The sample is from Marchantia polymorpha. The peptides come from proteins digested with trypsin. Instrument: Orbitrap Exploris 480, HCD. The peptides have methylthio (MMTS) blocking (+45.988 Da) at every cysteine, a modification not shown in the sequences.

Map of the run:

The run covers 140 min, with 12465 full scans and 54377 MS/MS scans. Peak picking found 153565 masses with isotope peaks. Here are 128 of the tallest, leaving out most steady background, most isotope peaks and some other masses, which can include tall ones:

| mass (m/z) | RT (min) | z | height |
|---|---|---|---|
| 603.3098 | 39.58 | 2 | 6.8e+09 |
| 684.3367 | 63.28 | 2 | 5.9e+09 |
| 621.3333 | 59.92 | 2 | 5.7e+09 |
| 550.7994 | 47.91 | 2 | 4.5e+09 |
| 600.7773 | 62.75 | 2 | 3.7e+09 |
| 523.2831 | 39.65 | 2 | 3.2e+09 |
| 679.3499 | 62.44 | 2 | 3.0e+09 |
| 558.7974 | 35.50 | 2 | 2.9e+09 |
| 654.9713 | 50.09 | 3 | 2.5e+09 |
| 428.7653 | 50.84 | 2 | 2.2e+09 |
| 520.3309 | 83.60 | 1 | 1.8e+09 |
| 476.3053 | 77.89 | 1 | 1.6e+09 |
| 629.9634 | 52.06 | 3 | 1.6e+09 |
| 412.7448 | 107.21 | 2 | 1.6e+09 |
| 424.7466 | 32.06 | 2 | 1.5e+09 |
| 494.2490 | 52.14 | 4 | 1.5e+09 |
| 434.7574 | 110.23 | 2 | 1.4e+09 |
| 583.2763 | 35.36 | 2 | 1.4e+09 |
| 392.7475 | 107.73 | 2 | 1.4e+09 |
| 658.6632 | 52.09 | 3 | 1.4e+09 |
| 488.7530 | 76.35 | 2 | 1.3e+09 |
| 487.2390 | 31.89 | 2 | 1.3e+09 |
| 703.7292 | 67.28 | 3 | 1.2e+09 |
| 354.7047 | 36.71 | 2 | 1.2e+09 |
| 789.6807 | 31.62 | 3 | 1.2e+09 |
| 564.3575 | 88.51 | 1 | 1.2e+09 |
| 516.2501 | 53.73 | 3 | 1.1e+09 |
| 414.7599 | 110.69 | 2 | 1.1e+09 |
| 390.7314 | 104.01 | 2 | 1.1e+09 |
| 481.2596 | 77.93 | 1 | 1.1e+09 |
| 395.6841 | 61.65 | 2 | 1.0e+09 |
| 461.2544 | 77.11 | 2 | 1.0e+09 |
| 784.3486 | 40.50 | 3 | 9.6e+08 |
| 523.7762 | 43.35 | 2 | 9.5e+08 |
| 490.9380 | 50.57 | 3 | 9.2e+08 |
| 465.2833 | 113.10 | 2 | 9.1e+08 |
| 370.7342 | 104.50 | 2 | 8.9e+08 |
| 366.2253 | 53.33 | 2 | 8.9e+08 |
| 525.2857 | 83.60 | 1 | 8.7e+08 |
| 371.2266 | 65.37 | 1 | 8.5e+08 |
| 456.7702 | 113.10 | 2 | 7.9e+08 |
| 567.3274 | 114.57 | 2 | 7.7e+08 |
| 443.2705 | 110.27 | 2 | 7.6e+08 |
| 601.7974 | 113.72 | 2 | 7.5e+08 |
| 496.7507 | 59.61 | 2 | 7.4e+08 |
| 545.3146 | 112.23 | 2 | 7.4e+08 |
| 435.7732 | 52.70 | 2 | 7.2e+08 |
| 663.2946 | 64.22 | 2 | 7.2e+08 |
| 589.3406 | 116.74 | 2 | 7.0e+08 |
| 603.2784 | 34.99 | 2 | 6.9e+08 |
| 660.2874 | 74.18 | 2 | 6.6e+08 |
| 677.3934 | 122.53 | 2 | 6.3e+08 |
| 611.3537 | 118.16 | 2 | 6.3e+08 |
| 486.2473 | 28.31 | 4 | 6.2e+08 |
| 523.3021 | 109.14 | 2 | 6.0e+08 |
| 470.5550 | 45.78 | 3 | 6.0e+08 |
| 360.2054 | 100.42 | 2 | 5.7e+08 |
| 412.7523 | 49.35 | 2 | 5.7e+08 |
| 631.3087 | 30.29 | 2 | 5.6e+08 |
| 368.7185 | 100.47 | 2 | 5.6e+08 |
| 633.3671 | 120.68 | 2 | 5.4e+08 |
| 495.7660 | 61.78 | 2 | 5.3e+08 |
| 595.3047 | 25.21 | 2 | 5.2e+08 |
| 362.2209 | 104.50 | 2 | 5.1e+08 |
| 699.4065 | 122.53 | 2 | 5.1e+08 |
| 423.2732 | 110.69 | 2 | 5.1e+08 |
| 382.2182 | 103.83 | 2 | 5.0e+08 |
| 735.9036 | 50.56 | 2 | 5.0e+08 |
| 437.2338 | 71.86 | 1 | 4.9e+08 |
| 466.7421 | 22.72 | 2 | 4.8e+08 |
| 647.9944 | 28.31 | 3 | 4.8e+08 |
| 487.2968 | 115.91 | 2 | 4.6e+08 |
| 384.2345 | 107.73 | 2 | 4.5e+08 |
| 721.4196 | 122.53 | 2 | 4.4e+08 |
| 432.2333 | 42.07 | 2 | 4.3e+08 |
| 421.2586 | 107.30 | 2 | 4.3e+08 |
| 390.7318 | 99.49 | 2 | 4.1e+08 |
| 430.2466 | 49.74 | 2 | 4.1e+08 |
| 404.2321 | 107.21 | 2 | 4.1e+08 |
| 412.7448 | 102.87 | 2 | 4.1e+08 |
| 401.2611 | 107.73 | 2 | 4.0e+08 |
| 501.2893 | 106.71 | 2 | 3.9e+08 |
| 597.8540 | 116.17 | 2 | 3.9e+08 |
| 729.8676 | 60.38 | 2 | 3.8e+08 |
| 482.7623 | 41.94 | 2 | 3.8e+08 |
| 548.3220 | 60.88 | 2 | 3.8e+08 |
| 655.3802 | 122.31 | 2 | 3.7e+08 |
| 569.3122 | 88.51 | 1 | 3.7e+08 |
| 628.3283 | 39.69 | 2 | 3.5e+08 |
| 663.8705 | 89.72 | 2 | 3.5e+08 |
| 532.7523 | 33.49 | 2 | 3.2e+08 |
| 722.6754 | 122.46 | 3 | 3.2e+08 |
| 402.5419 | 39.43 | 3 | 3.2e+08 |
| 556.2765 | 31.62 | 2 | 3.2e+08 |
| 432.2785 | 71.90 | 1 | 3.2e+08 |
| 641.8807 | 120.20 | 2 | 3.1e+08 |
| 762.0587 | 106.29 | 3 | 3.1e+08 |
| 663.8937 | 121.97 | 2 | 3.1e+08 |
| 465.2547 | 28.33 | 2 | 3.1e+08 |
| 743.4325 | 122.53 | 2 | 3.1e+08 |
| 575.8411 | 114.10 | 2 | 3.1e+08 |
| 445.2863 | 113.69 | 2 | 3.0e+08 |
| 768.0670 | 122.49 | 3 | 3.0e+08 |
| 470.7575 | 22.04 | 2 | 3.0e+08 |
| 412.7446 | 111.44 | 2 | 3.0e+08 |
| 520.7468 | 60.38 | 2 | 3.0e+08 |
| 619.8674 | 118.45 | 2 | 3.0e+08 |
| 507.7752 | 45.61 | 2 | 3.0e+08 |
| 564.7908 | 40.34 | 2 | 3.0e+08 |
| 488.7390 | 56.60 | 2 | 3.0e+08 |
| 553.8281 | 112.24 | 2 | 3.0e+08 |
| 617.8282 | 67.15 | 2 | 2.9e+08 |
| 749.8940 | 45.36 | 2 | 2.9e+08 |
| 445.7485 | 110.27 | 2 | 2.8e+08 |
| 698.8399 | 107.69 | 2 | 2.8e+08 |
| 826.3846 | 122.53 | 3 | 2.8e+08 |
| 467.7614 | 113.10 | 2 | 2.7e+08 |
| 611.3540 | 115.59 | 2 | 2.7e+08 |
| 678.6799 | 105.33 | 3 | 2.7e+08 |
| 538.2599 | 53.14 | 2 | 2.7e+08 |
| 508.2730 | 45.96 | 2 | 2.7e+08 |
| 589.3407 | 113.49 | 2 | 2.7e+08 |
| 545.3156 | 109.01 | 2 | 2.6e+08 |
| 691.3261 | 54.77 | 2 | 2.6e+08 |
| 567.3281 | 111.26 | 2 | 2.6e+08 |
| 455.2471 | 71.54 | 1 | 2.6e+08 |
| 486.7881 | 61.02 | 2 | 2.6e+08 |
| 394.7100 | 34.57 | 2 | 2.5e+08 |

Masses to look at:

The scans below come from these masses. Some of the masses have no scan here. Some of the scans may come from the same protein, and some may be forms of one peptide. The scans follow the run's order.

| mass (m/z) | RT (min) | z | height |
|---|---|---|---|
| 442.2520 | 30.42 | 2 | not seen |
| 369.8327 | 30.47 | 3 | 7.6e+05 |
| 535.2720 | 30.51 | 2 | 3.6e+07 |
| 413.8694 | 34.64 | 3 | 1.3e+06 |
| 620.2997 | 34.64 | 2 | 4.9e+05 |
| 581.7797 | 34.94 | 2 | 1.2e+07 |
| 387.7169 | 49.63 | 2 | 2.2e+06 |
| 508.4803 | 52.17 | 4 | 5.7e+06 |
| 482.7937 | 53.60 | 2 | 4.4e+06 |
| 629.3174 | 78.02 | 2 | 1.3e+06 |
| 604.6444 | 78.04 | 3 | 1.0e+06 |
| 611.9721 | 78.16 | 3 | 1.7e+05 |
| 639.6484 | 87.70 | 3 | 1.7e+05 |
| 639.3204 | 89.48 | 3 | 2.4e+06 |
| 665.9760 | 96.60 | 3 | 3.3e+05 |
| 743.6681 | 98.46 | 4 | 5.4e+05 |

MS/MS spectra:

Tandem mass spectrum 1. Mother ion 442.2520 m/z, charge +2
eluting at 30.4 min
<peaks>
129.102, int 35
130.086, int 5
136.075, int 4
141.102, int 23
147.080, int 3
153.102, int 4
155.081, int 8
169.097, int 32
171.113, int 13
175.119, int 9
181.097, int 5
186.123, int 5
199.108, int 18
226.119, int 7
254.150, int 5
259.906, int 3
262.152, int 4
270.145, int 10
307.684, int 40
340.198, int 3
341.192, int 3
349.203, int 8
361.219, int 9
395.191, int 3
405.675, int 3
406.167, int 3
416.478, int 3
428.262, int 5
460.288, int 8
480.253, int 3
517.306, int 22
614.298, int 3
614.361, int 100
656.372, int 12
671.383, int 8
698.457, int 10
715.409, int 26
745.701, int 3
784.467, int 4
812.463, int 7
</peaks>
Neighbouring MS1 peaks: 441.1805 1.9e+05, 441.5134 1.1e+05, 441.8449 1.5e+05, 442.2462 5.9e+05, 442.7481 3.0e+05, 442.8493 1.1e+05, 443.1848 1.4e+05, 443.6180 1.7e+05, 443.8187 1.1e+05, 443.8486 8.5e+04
Call: APTPGVVSR - 0.99
Protein: Nucleobase-ascorbate transporter 12 (AXG93_1433s1060, A0A176W8P5)
Marked peaks:
y1: 175.119
y2: 262.152
y3: 361.219
y4: 460.288
y5: 517.306
y6: 614.361
y6^2: 307.684
y7: 715.409
y8: 812.463
b2: 169.097
b3: 270.145
y7-H2O^2: 349.203
a2: 141.102
int. PG: 155.081
int. PT-CO: 171.113
int. PT-H2O: 181.097
int. PT: 199.108
int. PGV: 254.150

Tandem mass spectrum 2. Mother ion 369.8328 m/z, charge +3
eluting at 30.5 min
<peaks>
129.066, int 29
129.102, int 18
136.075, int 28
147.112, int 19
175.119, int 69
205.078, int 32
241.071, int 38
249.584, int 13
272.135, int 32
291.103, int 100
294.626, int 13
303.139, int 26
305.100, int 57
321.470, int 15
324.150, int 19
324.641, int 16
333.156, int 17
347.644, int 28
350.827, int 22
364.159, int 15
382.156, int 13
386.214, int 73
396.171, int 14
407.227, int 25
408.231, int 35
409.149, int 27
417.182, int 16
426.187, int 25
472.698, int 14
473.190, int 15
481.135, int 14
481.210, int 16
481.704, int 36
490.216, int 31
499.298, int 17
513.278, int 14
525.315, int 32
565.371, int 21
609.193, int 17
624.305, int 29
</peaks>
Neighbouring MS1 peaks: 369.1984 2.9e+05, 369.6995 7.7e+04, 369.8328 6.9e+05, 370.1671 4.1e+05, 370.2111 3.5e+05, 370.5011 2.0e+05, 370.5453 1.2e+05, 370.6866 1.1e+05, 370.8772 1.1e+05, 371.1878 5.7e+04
Call: GAQADQLPNR, carrying a calcium ion in place of two protons (+37.947 Da) at an undetermined site - 0.90
Protein: Nucleobase-ascorbate transporter 12 (AXG93_1433s1060, A0A176W8P5)
Marked peaks:
y1: 175.119
y3: 386.214
y4: 499.298
y7^2: 426.187
y8^2: 490.216
y9^3: 350.827
b2: 129.066
b5: 481.135
b6: 609.193
y2-NH3: 272.135
y6-NH3^2: 382.156
y7-H2O^2: 417.182
y8-H2O^2: 481.210
y8-NH3^2: 481.704
precursor-NH3^3: 364.159

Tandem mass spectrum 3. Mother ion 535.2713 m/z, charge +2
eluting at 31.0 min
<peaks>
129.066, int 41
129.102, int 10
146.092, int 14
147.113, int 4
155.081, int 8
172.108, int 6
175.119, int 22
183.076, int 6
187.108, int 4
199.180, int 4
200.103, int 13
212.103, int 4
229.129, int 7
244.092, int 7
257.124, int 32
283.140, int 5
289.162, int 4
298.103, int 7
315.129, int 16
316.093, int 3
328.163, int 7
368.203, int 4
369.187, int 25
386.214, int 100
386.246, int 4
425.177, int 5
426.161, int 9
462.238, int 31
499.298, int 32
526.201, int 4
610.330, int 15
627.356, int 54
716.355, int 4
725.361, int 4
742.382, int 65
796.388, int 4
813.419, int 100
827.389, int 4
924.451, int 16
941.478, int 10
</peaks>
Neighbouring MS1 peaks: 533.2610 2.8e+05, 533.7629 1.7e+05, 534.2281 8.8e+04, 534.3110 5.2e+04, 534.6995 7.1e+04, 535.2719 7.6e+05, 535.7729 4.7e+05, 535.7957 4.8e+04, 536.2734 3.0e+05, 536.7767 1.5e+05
Compared with scan 2, the neutral mass is about 37.95 Da lighter. The peaks in common include scan 2's b2, y1, y3 and y4.
Call: GAQADQLPNR - 0.99
Protein: Nucleobase-ascorbate transporter 12 (AXG93_1433s1060, A0A176W8P5)
Marked peaks:
y1: 175.119
y2: 289.162
y3: 386.214
y4: 499.298
y5: 627.356
y6: 742.382
y7: 813.419
y8: 941.478
b2: 129.066
b3: 257.124
b4: 328.163
y3-H2O: 368.203
y3-NH3: 369.187
y5-NH3: 610.330
y6-NH3: 725.361
y7-NH3: 796.388
y8-NH3: 924.451
y8-H2O^2: 462.238
b5-H2O: 425.177
b5-NH3: 426.161
a3: 229.129
int. AQ-CO: 172.108
int. AQ: 200.103
int. PN: 212.103
int. DQ: 244.092
int. QAD: 315.129

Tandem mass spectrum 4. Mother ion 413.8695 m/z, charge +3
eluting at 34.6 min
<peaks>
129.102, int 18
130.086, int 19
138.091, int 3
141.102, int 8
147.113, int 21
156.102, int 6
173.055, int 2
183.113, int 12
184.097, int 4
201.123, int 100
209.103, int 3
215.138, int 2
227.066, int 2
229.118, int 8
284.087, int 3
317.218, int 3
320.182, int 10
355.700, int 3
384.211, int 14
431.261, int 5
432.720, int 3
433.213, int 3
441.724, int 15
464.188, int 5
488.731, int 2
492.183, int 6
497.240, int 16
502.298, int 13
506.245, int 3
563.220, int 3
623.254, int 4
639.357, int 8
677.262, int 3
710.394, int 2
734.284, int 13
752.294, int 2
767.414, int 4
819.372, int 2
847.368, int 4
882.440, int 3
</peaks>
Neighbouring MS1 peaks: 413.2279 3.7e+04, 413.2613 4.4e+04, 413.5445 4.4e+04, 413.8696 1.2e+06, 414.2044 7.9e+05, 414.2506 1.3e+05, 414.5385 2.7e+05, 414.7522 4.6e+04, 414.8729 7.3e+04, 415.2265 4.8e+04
Call: DLEN(deam)GAHANGLK - 0.99
Protein: Nucleobase-ascorbate transporter 12 (AXG93_1433s1060, A0A176W8P5)
Marked peaks:
y1: 147.113
y3: 317.218
y4: 431.261
y5: 502.298
y6: 639.357
y6^2: 320.182
y7: 710.394
y7^2: 355.700
y8: 767.414
y8^2: 384.211
y9: 882.440
y9^2: 441.724
y10^2: 506.245
b2: 229.118
y1-H2O: 129.102
y1-NH3: 130.086
y9-NH3^2: 433.213
y10-H2O^2: 497.240
a2: 201.123
int. N(deam)G: 173.055
int. AH: 209.103

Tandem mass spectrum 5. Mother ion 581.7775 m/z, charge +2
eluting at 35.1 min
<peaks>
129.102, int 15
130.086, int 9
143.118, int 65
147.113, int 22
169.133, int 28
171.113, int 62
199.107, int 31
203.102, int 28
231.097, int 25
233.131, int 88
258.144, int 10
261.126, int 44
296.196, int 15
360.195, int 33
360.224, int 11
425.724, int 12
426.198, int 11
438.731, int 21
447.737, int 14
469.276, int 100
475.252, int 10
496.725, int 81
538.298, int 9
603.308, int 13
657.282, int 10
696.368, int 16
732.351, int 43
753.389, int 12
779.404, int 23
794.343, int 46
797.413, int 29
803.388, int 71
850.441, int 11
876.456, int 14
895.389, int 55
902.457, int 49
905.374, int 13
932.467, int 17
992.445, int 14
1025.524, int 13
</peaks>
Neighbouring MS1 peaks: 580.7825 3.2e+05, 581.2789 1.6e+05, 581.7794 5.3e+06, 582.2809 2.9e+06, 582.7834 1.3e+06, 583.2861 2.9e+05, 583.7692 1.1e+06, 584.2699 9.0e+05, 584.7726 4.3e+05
Call: AVPTGTS(ph)PPQK - 0.98
Protein: Nucleobase-ascorbate transporter 12 (AXG93_1433s1060, A0A176W8P5)
Marked peaks:
y1: 147.113
y4: 469.276
y7: 794.343
y8: 895.389
y9: 992.445
y9^2: 496.725
b2: 171.113
y1-H2O: 129.102
y1-NH3: 130.086
y2-NH3: 258.144
y5-H3PO4: 538.298
y7-H3PO4: 696.368
y8-H3PO4: 797.413
y9-H3PO4^2: 447.737
a2: 143.118
int. PT: 199.107

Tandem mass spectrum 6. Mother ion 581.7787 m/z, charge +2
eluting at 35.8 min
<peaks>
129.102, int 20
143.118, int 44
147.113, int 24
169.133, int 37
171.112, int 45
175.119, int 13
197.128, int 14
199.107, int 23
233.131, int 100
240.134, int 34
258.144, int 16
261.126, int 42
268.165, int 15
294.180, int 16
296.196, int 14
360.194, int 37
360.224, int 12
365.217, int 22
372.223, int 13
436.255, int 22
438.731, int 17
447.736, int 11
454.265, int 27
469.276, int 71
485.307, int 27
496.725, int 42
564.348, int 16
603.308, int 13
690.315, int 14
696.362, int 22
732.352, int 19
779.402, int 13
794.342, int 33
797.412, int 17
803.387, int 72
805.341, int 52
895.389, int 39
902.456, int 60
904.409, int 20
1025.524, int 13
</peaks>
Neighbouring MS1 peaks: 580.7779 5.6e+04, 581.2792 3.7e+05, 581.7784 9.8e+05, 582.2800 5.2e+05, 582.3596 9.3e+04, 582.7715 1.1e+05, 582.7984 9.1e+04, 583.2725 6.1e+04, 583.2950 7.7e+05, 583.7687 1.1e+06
Same precursor as scan 5. Recurring here: scan 5's b2, y1, y4, y7, y8 and y9^2.
Call: AVPTGTS(ph)PPQK - 0.85 or AVPTGT(ph)SPPQK - 0.10
Protein: Nucleobase-ascorbate transporter 12 (AXG93_1433s1060, A0A176W8P5)
Marked peaks under the best match:
y1: 147.113
y3: 372.223
y4: 469.276
y7: 794.342
y8: 895.389
y9^2: 496.725
b2: 171.112
b3: 268.165
y1-H2O: 129.102
y2-NH3: 258.144
y7-H3PO4: 696.362
y8-H3PO4: 797.412
y9-H3PO4^2: 447.736
a2: 143.118

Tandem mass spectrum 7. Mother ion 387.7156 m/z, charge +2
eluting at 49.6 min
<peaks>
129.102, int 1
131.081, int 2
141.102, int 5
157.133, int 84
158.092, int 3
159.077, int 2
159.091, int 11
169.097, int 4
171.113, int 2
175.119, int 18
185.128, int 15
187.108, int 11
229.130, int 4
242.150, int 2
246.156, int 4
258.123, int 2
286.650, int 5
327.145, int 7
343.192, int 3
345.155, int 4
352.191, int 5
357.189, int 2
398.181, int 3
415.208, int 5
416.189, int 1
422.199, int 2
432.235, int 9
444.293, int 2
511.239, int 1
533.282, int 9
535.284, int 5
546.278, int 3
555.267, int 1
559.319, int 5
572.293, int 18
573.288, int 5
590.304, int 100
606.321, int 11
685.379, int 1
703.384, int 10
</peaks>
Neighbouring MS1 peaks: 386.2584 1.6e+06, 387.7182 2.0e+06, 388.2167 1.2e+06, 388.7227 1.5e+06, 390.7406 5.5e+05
Call: ALGTWAR - 0.99
Protein: Nucleobase-ascorbate transporter 12 (AXG93_1433s1060, A0A176W8P5)
Marked peaks:
y1: 175.119
y2: 246.156
y3: 432.235
y4: 533.282
y5: 590.304
y6: 703.384
b2: 185.128
b3: 242.150
y1-NH3: 158.092
y2-NH3: 229.130
y3-NH3: 415.208
y5-H2O: 572.293
y5-H2O^2: 286.650
y6-H2O: 685.379
a2: 157.133
int. GT-CO: 131.081
int. GT: 159.077
int. LG: 171.113
int. WA: 258.123
int. GTW-H2O: 327.145
int. GTW: 345.155
int. GTWA: 416.189
Imm-W: 159.091

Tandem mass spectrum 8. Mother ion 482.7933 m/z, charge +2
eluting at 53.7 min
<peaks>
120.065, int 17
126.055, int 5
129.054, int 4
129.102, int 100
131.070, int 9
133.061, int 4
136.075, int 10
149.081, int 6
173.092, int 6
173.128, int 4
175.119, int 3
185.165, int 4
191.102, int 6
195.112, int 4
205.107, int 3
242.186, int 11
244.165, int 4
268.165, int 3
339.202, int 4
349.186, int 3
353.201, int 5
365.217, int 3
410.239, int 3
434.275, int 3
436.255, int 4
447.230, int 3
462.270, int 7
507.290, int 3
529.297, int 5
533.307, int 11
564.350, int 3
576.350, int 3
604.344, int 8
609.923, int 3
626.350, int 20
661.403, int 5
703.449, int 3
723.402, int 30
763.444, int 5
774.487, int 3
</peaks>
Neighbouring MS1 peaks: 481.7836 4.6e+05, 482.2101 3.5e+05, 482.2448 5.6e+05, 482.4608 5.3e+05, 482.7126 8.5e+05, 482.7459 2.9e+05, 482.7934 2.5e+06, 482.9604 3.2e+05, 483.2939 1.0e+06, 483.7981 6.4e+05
Call: LKPPPGLAAT - 0.99
Protein: Nucleobase-ascorbate transporter 12 (AXG93_1433s1060, A0A176W8P5)
Marked peaks:
y1: 120.065
y2: 191.102
y6: 529.297
y7: 626.350
y8: 723.402
b2: 242.186
b7: 703.449
b8: 774.487
y2-H2O: 173.092
int. PGL: 268.165
int. PGLA: 339.202
int. PPPG: 349.186
int. PPGL: 365.217
int. PGLAA: 410.239
int. PPGLA: 436.255
int. PPPGL: 462.270
int. PPGLAA: 507.290
int. PPPGLA: 533.307

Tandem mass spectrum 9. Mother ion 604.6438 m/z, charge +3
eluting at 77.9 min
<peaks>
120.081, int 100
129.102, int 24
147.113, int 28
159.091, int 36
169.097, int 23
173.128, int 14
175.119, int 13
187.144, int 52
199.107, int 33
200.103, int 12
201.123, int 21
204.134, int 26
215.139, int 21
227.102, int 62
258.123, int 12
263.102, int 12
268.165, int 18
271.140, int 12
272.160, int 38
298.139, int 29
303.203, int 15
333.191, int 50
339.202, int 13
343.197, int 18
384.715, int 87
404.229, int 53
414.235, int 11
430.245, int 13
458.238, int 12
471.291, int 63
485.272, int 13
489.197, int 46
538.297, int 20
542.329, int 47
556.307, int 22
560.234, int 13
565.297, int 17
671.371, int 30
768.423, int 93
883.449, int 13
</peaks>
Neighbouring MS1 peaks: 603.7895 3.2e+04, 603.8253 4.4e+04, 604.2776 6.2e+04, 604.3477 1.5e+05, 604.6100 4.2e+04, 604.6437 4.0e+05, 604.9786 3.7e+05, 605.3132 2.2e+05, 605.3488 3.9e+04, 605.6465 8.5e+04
Call: TLQAAAPEFDPEAPAVGK - 0.99
Protein: Nucleobase-ascorbate transporter 12 (AXG93_1433s1060, A0A176W8P5)
Marked peaks:
y1: 147.113
y2: 204.134
y3: 303.203
y5: 471.291
y6: 542.329
y7: 671.371
y8: 768.423
y8^2: 384.715
y9: 883.449
b2: 215.139
b3: 343.197
b4: 414.235
b5: 485.272
b6: 556.307
y1-H2O: 129.102
b6-H2O: 538.297
a2: 187.144
int. AP: 169.097
int. PE-CO: 199.107
int. QA: 200.103
int. PE: 227.102
int. FD: 263.102
int. PAV: 268.165
int. QAA: 271.140
int. APE: 298.139
int. APAV: 339.202
int. PEFD: 489.197
int. PEAPAV: 565.297
Imm-F: 120.081

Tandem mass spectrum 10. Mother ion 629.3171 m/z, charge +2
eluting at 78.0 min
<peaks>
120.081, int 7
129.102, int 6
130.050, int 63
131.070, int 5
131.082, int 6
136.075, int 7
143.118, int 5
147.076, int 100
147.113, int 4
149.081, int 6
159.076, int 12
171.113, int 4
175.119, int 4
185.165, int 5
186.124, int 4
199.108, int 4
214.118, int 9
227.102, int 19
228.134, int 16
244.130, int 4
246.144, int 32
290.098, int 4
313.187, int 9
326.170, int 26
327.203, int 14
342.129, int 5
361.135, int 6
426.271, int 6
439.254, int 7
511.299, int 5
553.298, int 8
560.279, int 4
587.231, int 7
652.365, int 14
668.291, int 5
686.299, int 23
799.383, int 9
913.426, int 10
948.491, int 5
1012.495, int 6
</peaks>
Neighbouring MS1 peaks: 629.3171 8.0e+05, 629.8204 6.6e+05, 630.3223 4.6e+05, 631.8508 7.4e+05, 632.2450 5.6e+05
Call: ASSDPEVINVVQ - 0.99
Protein: Nucleobase-ascorbate transporter 12 (AXG93_1433s1060, A0A176W8P5)
Marked peaks:
y1: 147.076
y2: 246.144
b2: 159.076
b4: 361.135
b6: 587.231
b7: 686.299
b8: 799.383
b9: 913.426
b10: 1012.495
y1-NH3: 130.050
y2-H2O: 228.134
y3-H2O: 327.203
b7-H2O: 668.291
a2: 131.082
int. NV-CO: 186.124
int. PE-CO: 199.108
int. NV: 214.118
int. PE: 227.102
int. SSD: 290.098
int. NVV: 313.187
int. PEV: 326.170
int. DPE: 342.129
int. VINV: 426.271
int. PEVI: 439.254
int. PEVIN: 553.298
int. PEVINV: 652.365

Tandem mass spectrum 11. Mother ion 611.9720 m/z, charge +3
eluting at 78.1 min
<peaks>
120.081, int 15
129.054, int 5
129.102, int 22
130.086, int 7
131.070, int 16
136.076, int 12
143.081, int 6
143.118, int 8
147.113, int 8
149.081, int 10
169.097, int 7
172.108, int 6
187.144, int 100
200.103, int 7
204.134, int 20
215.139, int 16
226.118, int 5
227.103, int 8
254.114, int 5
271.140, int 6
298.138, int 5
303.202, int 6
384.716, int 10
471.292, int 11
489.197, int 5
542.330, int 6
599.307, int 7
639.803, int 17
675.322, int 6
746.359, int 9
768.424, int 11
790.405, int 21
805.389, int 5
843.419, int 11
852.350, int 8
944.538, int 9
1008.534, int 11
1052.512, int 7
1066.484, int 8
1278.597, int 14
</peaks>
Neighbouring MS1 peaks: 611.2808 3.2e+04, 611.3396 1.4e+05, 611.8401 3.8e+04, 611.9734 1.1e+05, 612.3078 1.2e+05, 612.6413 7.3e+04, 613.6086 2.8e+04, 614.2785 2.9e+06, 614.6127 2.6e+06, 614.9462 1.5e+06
Against scan 9, the neutral mass is about 21.98 Da heavier. Shared peaks include scan 9's b2, y1, y2, y3, y5, y6, y8 and y8^2.
Call: TLQAAAPEFDPEAPAVGK, carrying a sodium ion in place of a proton (+21.982 Da) at an undetermined site - 0.90
Protein: Nucleobase-ascorbate transporter 12 (AXG93_1433s1060, A0A176W8P5)
Marked peaks:
y1: 147.113
y2: 204.134
y3: 303.202
y5: 471.292
y6: 542.330
y8: 768.424
y8^2: 384.716
y10: 1052.512
y12: 1278.597
y12^2: 639.803
y13^2: 675.322
y15^2: 746.359
b2: 215.139
b10: 1066.484
y1-H2O: 129.102
y1-NH3: 130.086
a2: 187.144
int. AA: 143.081
int. AP: 169.097
int. QA-CO: 172.108
int. QA: 200.103
int. PE: 227.103
int. QAA: 271.140
int. APE: 298.138
Imm-F: 120.081

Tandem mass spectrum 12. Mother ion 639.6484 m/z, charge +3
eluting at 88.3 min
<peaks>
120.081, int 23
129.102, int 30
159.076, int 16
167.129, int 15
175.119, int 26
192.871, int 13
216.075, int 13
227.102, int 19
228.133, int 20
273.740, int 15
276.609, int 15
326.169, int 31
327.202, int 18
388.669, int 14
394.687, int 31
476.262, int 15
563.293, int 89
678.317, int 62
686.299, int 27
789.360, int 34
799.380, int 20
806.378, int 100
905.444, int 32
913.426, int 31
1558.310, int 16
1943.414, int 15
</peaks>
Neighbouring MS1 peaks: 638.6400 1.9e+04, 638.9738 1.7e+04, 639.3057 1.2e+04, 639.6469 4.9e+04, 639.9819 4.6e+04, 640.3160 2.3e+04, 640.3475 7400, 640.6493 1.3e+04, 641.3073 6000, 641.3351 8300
Against scan 10, this peptide measures about 659.30 Da heavier. The peaks in common include scan 10's b2, b7, b8 and b9. Shifted by that mass: that scan's y1 to 806.378 (y7 here), y2 to 905.444 (y8 here).
Call: ASSDPEVINVVQN(deam)SGPFR - 0.99
Protein: Nucleobase-ascorbate transporter 12 (AXG93_1433s1060, A0A176W8P5)
Marked peaks:
y1: 175.119
y4: 476.262
y5: 563.293
y6: 678.317
y7: 806.378
y8: 905.444
b2: 159.076
b7: 686.299
b8: 799.380
b9: 913.426
y7-H2O^2: 394.687
int. PE: 227.102
int. IN: 228.133
int. PEV: 326.169
int. VIN: 327.202
Imm-F: 120.081

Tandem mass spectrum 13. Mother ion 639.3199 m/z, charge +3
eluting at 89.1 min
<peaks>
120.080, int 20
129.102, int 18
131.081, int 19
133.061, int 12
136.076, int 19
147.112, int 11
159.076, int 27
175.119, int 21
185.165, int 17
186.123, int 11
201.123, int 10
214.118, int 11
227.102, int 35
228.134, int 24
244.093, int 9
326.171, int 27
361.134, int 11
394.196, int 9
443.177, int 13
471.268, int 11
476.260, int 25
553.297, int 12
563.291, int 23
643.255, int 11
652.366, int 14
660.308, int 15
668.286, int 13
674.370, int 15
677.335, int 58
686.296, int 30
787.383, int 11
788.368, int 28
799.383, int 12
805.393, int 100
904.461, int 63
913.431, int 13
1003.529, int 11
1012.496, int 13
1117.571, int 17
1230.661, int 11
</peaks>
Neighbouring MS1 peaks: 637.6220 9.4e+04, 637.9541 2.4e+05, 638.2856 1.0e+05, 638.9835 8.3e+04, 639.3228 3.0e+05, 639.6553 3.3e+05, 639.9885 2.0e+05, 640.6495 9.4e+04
Relative to scan 12, the neutral mass is about 0.99 Da lighter. Recurring here: that scan's b2, b7, b8, b9, y1, y4 and y5. Shifted by that mass: scan 12's y6 to 677.335, y7 to 805.393, y8 to 904.461.
Call: ASSDPEVINVVQNSGPFR - 0.99
Protein: Nucleobase-ascorbate transporter 12 (AXG93_1433s1060, A0A176W8P5)
Marked peaks:
y1: 175.119
y4: 476.260
y5: 563.291
y6: 677.335
y7: 805.393
y8: 904.461
y9: 1003.529
y10: 1117.571
y11: 1230.661
b2: 159.076
b4: 361.134
b7: 686.296
b8: 799.383
b9: 913.431
b10: 1012.496
y6-NH3: 660.308
y7-H2O: 787.383
y7-NH3: 788.368
y7-H2O^2: 394.196
b7-H2O: 668.286
a2: 131.081
int. NV-CO: 186.123
int. NV: 214.118
int. PE: 227.102
int. IN: 228.134
int. PEV: 326.171
int. PEVIN: 553.297
int. PEVINV: 652.366
Imm-F: 120.080

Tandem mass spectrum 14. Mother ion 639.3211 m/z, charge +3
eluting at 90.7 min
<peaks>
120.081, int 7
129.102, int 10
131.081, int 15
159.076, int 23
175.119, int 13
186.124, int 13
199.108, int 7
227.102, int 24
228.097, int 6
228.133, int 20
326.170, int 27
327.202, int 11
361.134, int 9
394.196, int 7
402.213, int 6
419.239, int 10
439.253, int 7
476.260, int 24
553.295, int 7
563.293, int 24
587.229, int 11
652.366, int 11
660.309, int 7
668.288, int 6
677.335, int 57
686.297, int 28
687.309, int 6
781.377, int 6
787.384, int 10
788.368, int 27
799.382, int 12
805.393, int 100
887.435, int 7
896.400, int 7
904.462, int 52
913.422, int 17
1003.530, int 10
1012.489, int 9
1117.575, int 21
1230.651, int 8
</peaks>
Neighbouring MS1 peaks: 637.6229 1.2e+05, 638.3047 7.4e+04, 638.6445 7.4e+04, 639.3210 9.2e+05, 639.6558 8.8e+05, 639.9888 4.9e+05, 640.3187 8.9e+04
Same precursor as scan 13, but 2 min later. The peaks in common include scan 13's y4, y5, y6, y7, y8, y9, y10 and y11.
Call: ASSDPEVINVVQNSGPFR - 0.99
Protein: Nucleobase-ascorbate transporter 12 (AXG93_1433s1060, A0A176W8P5)
Marked peaks:
y1: 175.119
y3: 419.239
y4: 476.260
y5: 563.293
y6: 677.335
y7: 805.393
y8: 904.462
y9: 1003.530
y10: 1117.575
y11: 1230.651
b2: 159.076
b4: 361.134
b6: 587.229
b7: 686.297
b8: 799.382
b9: 913.422
b10: 1012.489
y3-NH3: 402.213
y6-NH3: 660.309
y7-H2O: 787.384
y7-NH3: 788.368
y7-H2O^2: 394.196
y8-NH3: 887.435
b3-H2O: 228.097
b7-H2O: 668.288
b8-H2O: 781.377
b9-NH3: 896.400
a2: 131.081
int. PE-CO: 199.108
int. PE: 227.102
int. IN: 228.133
int. PEV: 326.170
int. VIN: 327.202
int. PEVI: 439.253
int. PEVIN: 553.295
int. PEVINV: 652.366
Imm-F: 120.081

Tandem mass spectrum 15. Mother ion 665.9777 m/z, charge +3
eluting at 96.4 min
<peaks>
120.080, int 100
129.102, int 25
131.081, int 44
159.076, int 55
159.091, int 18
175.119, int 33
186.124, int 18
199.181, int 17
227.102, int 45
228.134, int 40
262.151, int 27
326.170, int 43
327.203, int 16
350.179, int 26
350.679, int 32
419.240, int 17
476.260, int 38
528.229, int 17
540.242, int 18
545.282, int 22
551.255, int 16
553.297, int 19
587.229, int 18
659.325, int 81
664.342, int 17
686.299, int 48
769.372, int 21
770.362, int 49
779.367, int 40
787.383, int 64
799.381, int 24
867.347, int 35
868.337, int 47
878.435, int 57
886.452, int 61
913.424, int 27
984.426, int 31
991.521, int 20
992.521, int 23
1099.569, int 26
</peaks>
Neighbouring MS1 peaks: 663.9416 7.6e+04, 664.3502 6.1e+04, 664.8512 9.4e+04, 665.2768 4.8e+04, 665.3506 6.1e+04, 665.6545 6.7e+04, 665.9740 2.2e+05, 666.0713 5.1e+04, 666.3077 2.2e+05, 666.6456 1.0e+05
Against scan 14, this peptide measures about 79.97 Da heavier. The peaks in common include that scan's b2, b6, b7, b8, b9, y1, y3 and y4. Moved by the same mass: that scan's y8 to 984.426.
Call: ASSDPEVINVVQNS(ph)GPFR - 0.99
Protein: Nucleobase-ascorbate transporter 12 (AXG93_1433s1060, A0A176W8P5)
Marked peaks:
y1: 175.119
y3: 419.240
y4: 476.260
y8: 984.426
b2: 159.076
b6: 587.229
b7: 686.299
b8: 799.381
b9: 913.424
y5-H3PO4: 545.282
y6-H3PO4: 659.325
y7-H3PO4: 787.383
y7-H2O: 867.347
y7-NH3: 868.337
y8-H3PO4: 886.452
y10-H3PO4: 1099.569
a2: 131.081
int. PE: 227.102
int. IN: 228.134
int. PEV: 326.170
int. VIN: 327.203
int. PEVIN: 553.297
Imm-F: 120.080

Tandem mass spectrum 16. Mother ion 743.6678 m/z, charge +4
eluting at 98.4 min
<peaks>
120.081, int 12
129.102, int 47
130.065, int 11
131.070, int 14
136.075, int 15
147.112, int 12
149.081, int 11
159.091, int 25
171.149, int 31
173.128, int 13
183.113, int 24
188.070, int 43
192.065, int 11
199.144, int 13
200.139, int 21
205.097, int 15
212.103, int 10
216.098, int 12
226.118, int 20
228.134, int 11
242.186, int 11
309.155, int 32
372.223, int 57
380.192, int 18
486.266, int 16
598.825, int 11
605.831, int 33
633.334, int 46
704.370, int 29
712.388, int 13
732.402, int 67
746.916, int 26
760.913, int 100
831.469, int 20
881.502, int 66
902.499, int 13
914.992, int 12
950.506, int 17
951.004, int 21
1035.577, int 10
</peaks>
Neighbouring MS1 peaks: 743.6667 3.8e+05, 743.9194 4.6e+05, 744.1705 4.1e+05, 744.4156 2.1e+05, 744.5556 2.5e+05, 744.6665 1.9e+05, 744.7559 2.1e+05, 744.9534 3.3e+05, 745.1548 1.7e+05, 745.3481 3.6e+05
Call: LKPPPGLAATAVSPHPGGIPPNAVVFNPQK - 0.90
Protein: Nucleobase-ascorbate transporter 12 (AXG93_1433s1060, A0A176W8P5)
Marked peaks:
y1: 147.112
y3: 372.223
y4: 486.266
y5: 633.334
y6: 732.402
y7: 831.469
y8: 902.499
y11^2: 605.831
b2: 242.186
b19^2: 881.502
b22^2: 1035.577
y1-H2O: 129.102
int. PGG: 212.103
int. GGI: 228.134
int. PPN: 309.155
int. PPNA: 380.192
Imm-F: 120.081

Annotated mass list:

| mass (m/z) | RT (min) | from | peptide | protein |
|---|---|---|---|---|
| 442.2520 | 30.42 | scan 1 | APTPGVVSR | Nucleobase-ascorbate transporter 12 (A0A176W8P5) |
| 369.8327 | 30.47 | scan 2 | GAQADQLPNR + a calcium ion in place of two protons (+37.947 Da) (site open) | Nucleobase-ascorbate transporter 12 (A0A176W8P5) |
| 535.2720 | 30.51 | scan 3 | GAQADQLPNR | Nucleobase-ascorbate transporter 12 (A0A176W8P5) |
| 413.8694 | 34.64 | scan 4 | DLEN(deam)GAHANGLK | Nucleobase-ascorbate transporter 12 (A0A176W8P5) |
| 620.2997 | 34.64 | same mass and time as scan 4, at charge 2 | DLEN(deam)GAHANGLK | Nucleobase-ascorbate transporter 12 (A0A176W8P5) |
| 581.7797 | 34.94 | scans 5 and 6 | AVPTGTS(ph)PPQK | Nucleobase-ascorbate transporter 12 (A0A176W8P5) |
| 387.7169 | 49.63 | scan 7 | ALGTWAR | Nucleobase-ascorbate transporter 12 (A0A176W8P5) |
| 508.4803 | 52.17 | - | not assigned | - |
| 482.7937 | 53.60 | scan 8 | LKPPPGLAAT | Nucleobase-ascorbate transporter 12 (A0A176W8P5) |
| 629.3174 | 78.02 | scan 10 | ASSDPEVINVVQ | Nucleobase-ascorbate transporter 12 (A0A176W8P5) |
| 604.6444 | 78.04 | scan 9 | TLQAAAPEFDPEAPAVGK | Nucleobase-ascorbate transporter 12 (A0A176W8P5) |
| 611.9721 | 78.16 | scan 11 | TLQAAAPEFDPEAPAVGK with a sodium ion in place of a proton (+21.982 Da); the site is not settled | Nucleobase-ascorbate transporter 12 (A0A176W8P5) |
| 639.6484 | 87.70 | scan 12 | ASSDPEVINVVQN(deam)SGPFR | Nucleobase-ascorbate transporter 12 (A0A176W8P5) |
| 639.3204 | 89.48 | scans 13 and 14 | ASSDPEVINVVQNSGPFR | Nucleobase-ascorbate transporter 12 (A0A176W8P5) |
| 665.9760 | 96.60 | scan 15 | ASSDPEVINVVQNS(ph)GPFR | Nucleobase-ascorbate transporter 12 (A0A176W8P5) |
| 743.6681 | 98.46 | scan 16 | LKPPPGLAATAVSPHPGGIPPNAVVFNPQK | Nucleobase-ascorbate transporter 12 (A0A176W8P5) |

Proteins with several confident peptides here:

- Scans 1, 2, 3, 4, 5, 6, 7, 8, 9, 10, 11, 12, 13, 14, 15 and 16: 10 peptides of Nucleobase-ascorbate transporter 12 (AXG93_1433s1060, A0A176W8P5). These scans cover residues 2-30, 52-58, 94-115, 120-149, 152-169 and 515-523 of its 747 residues.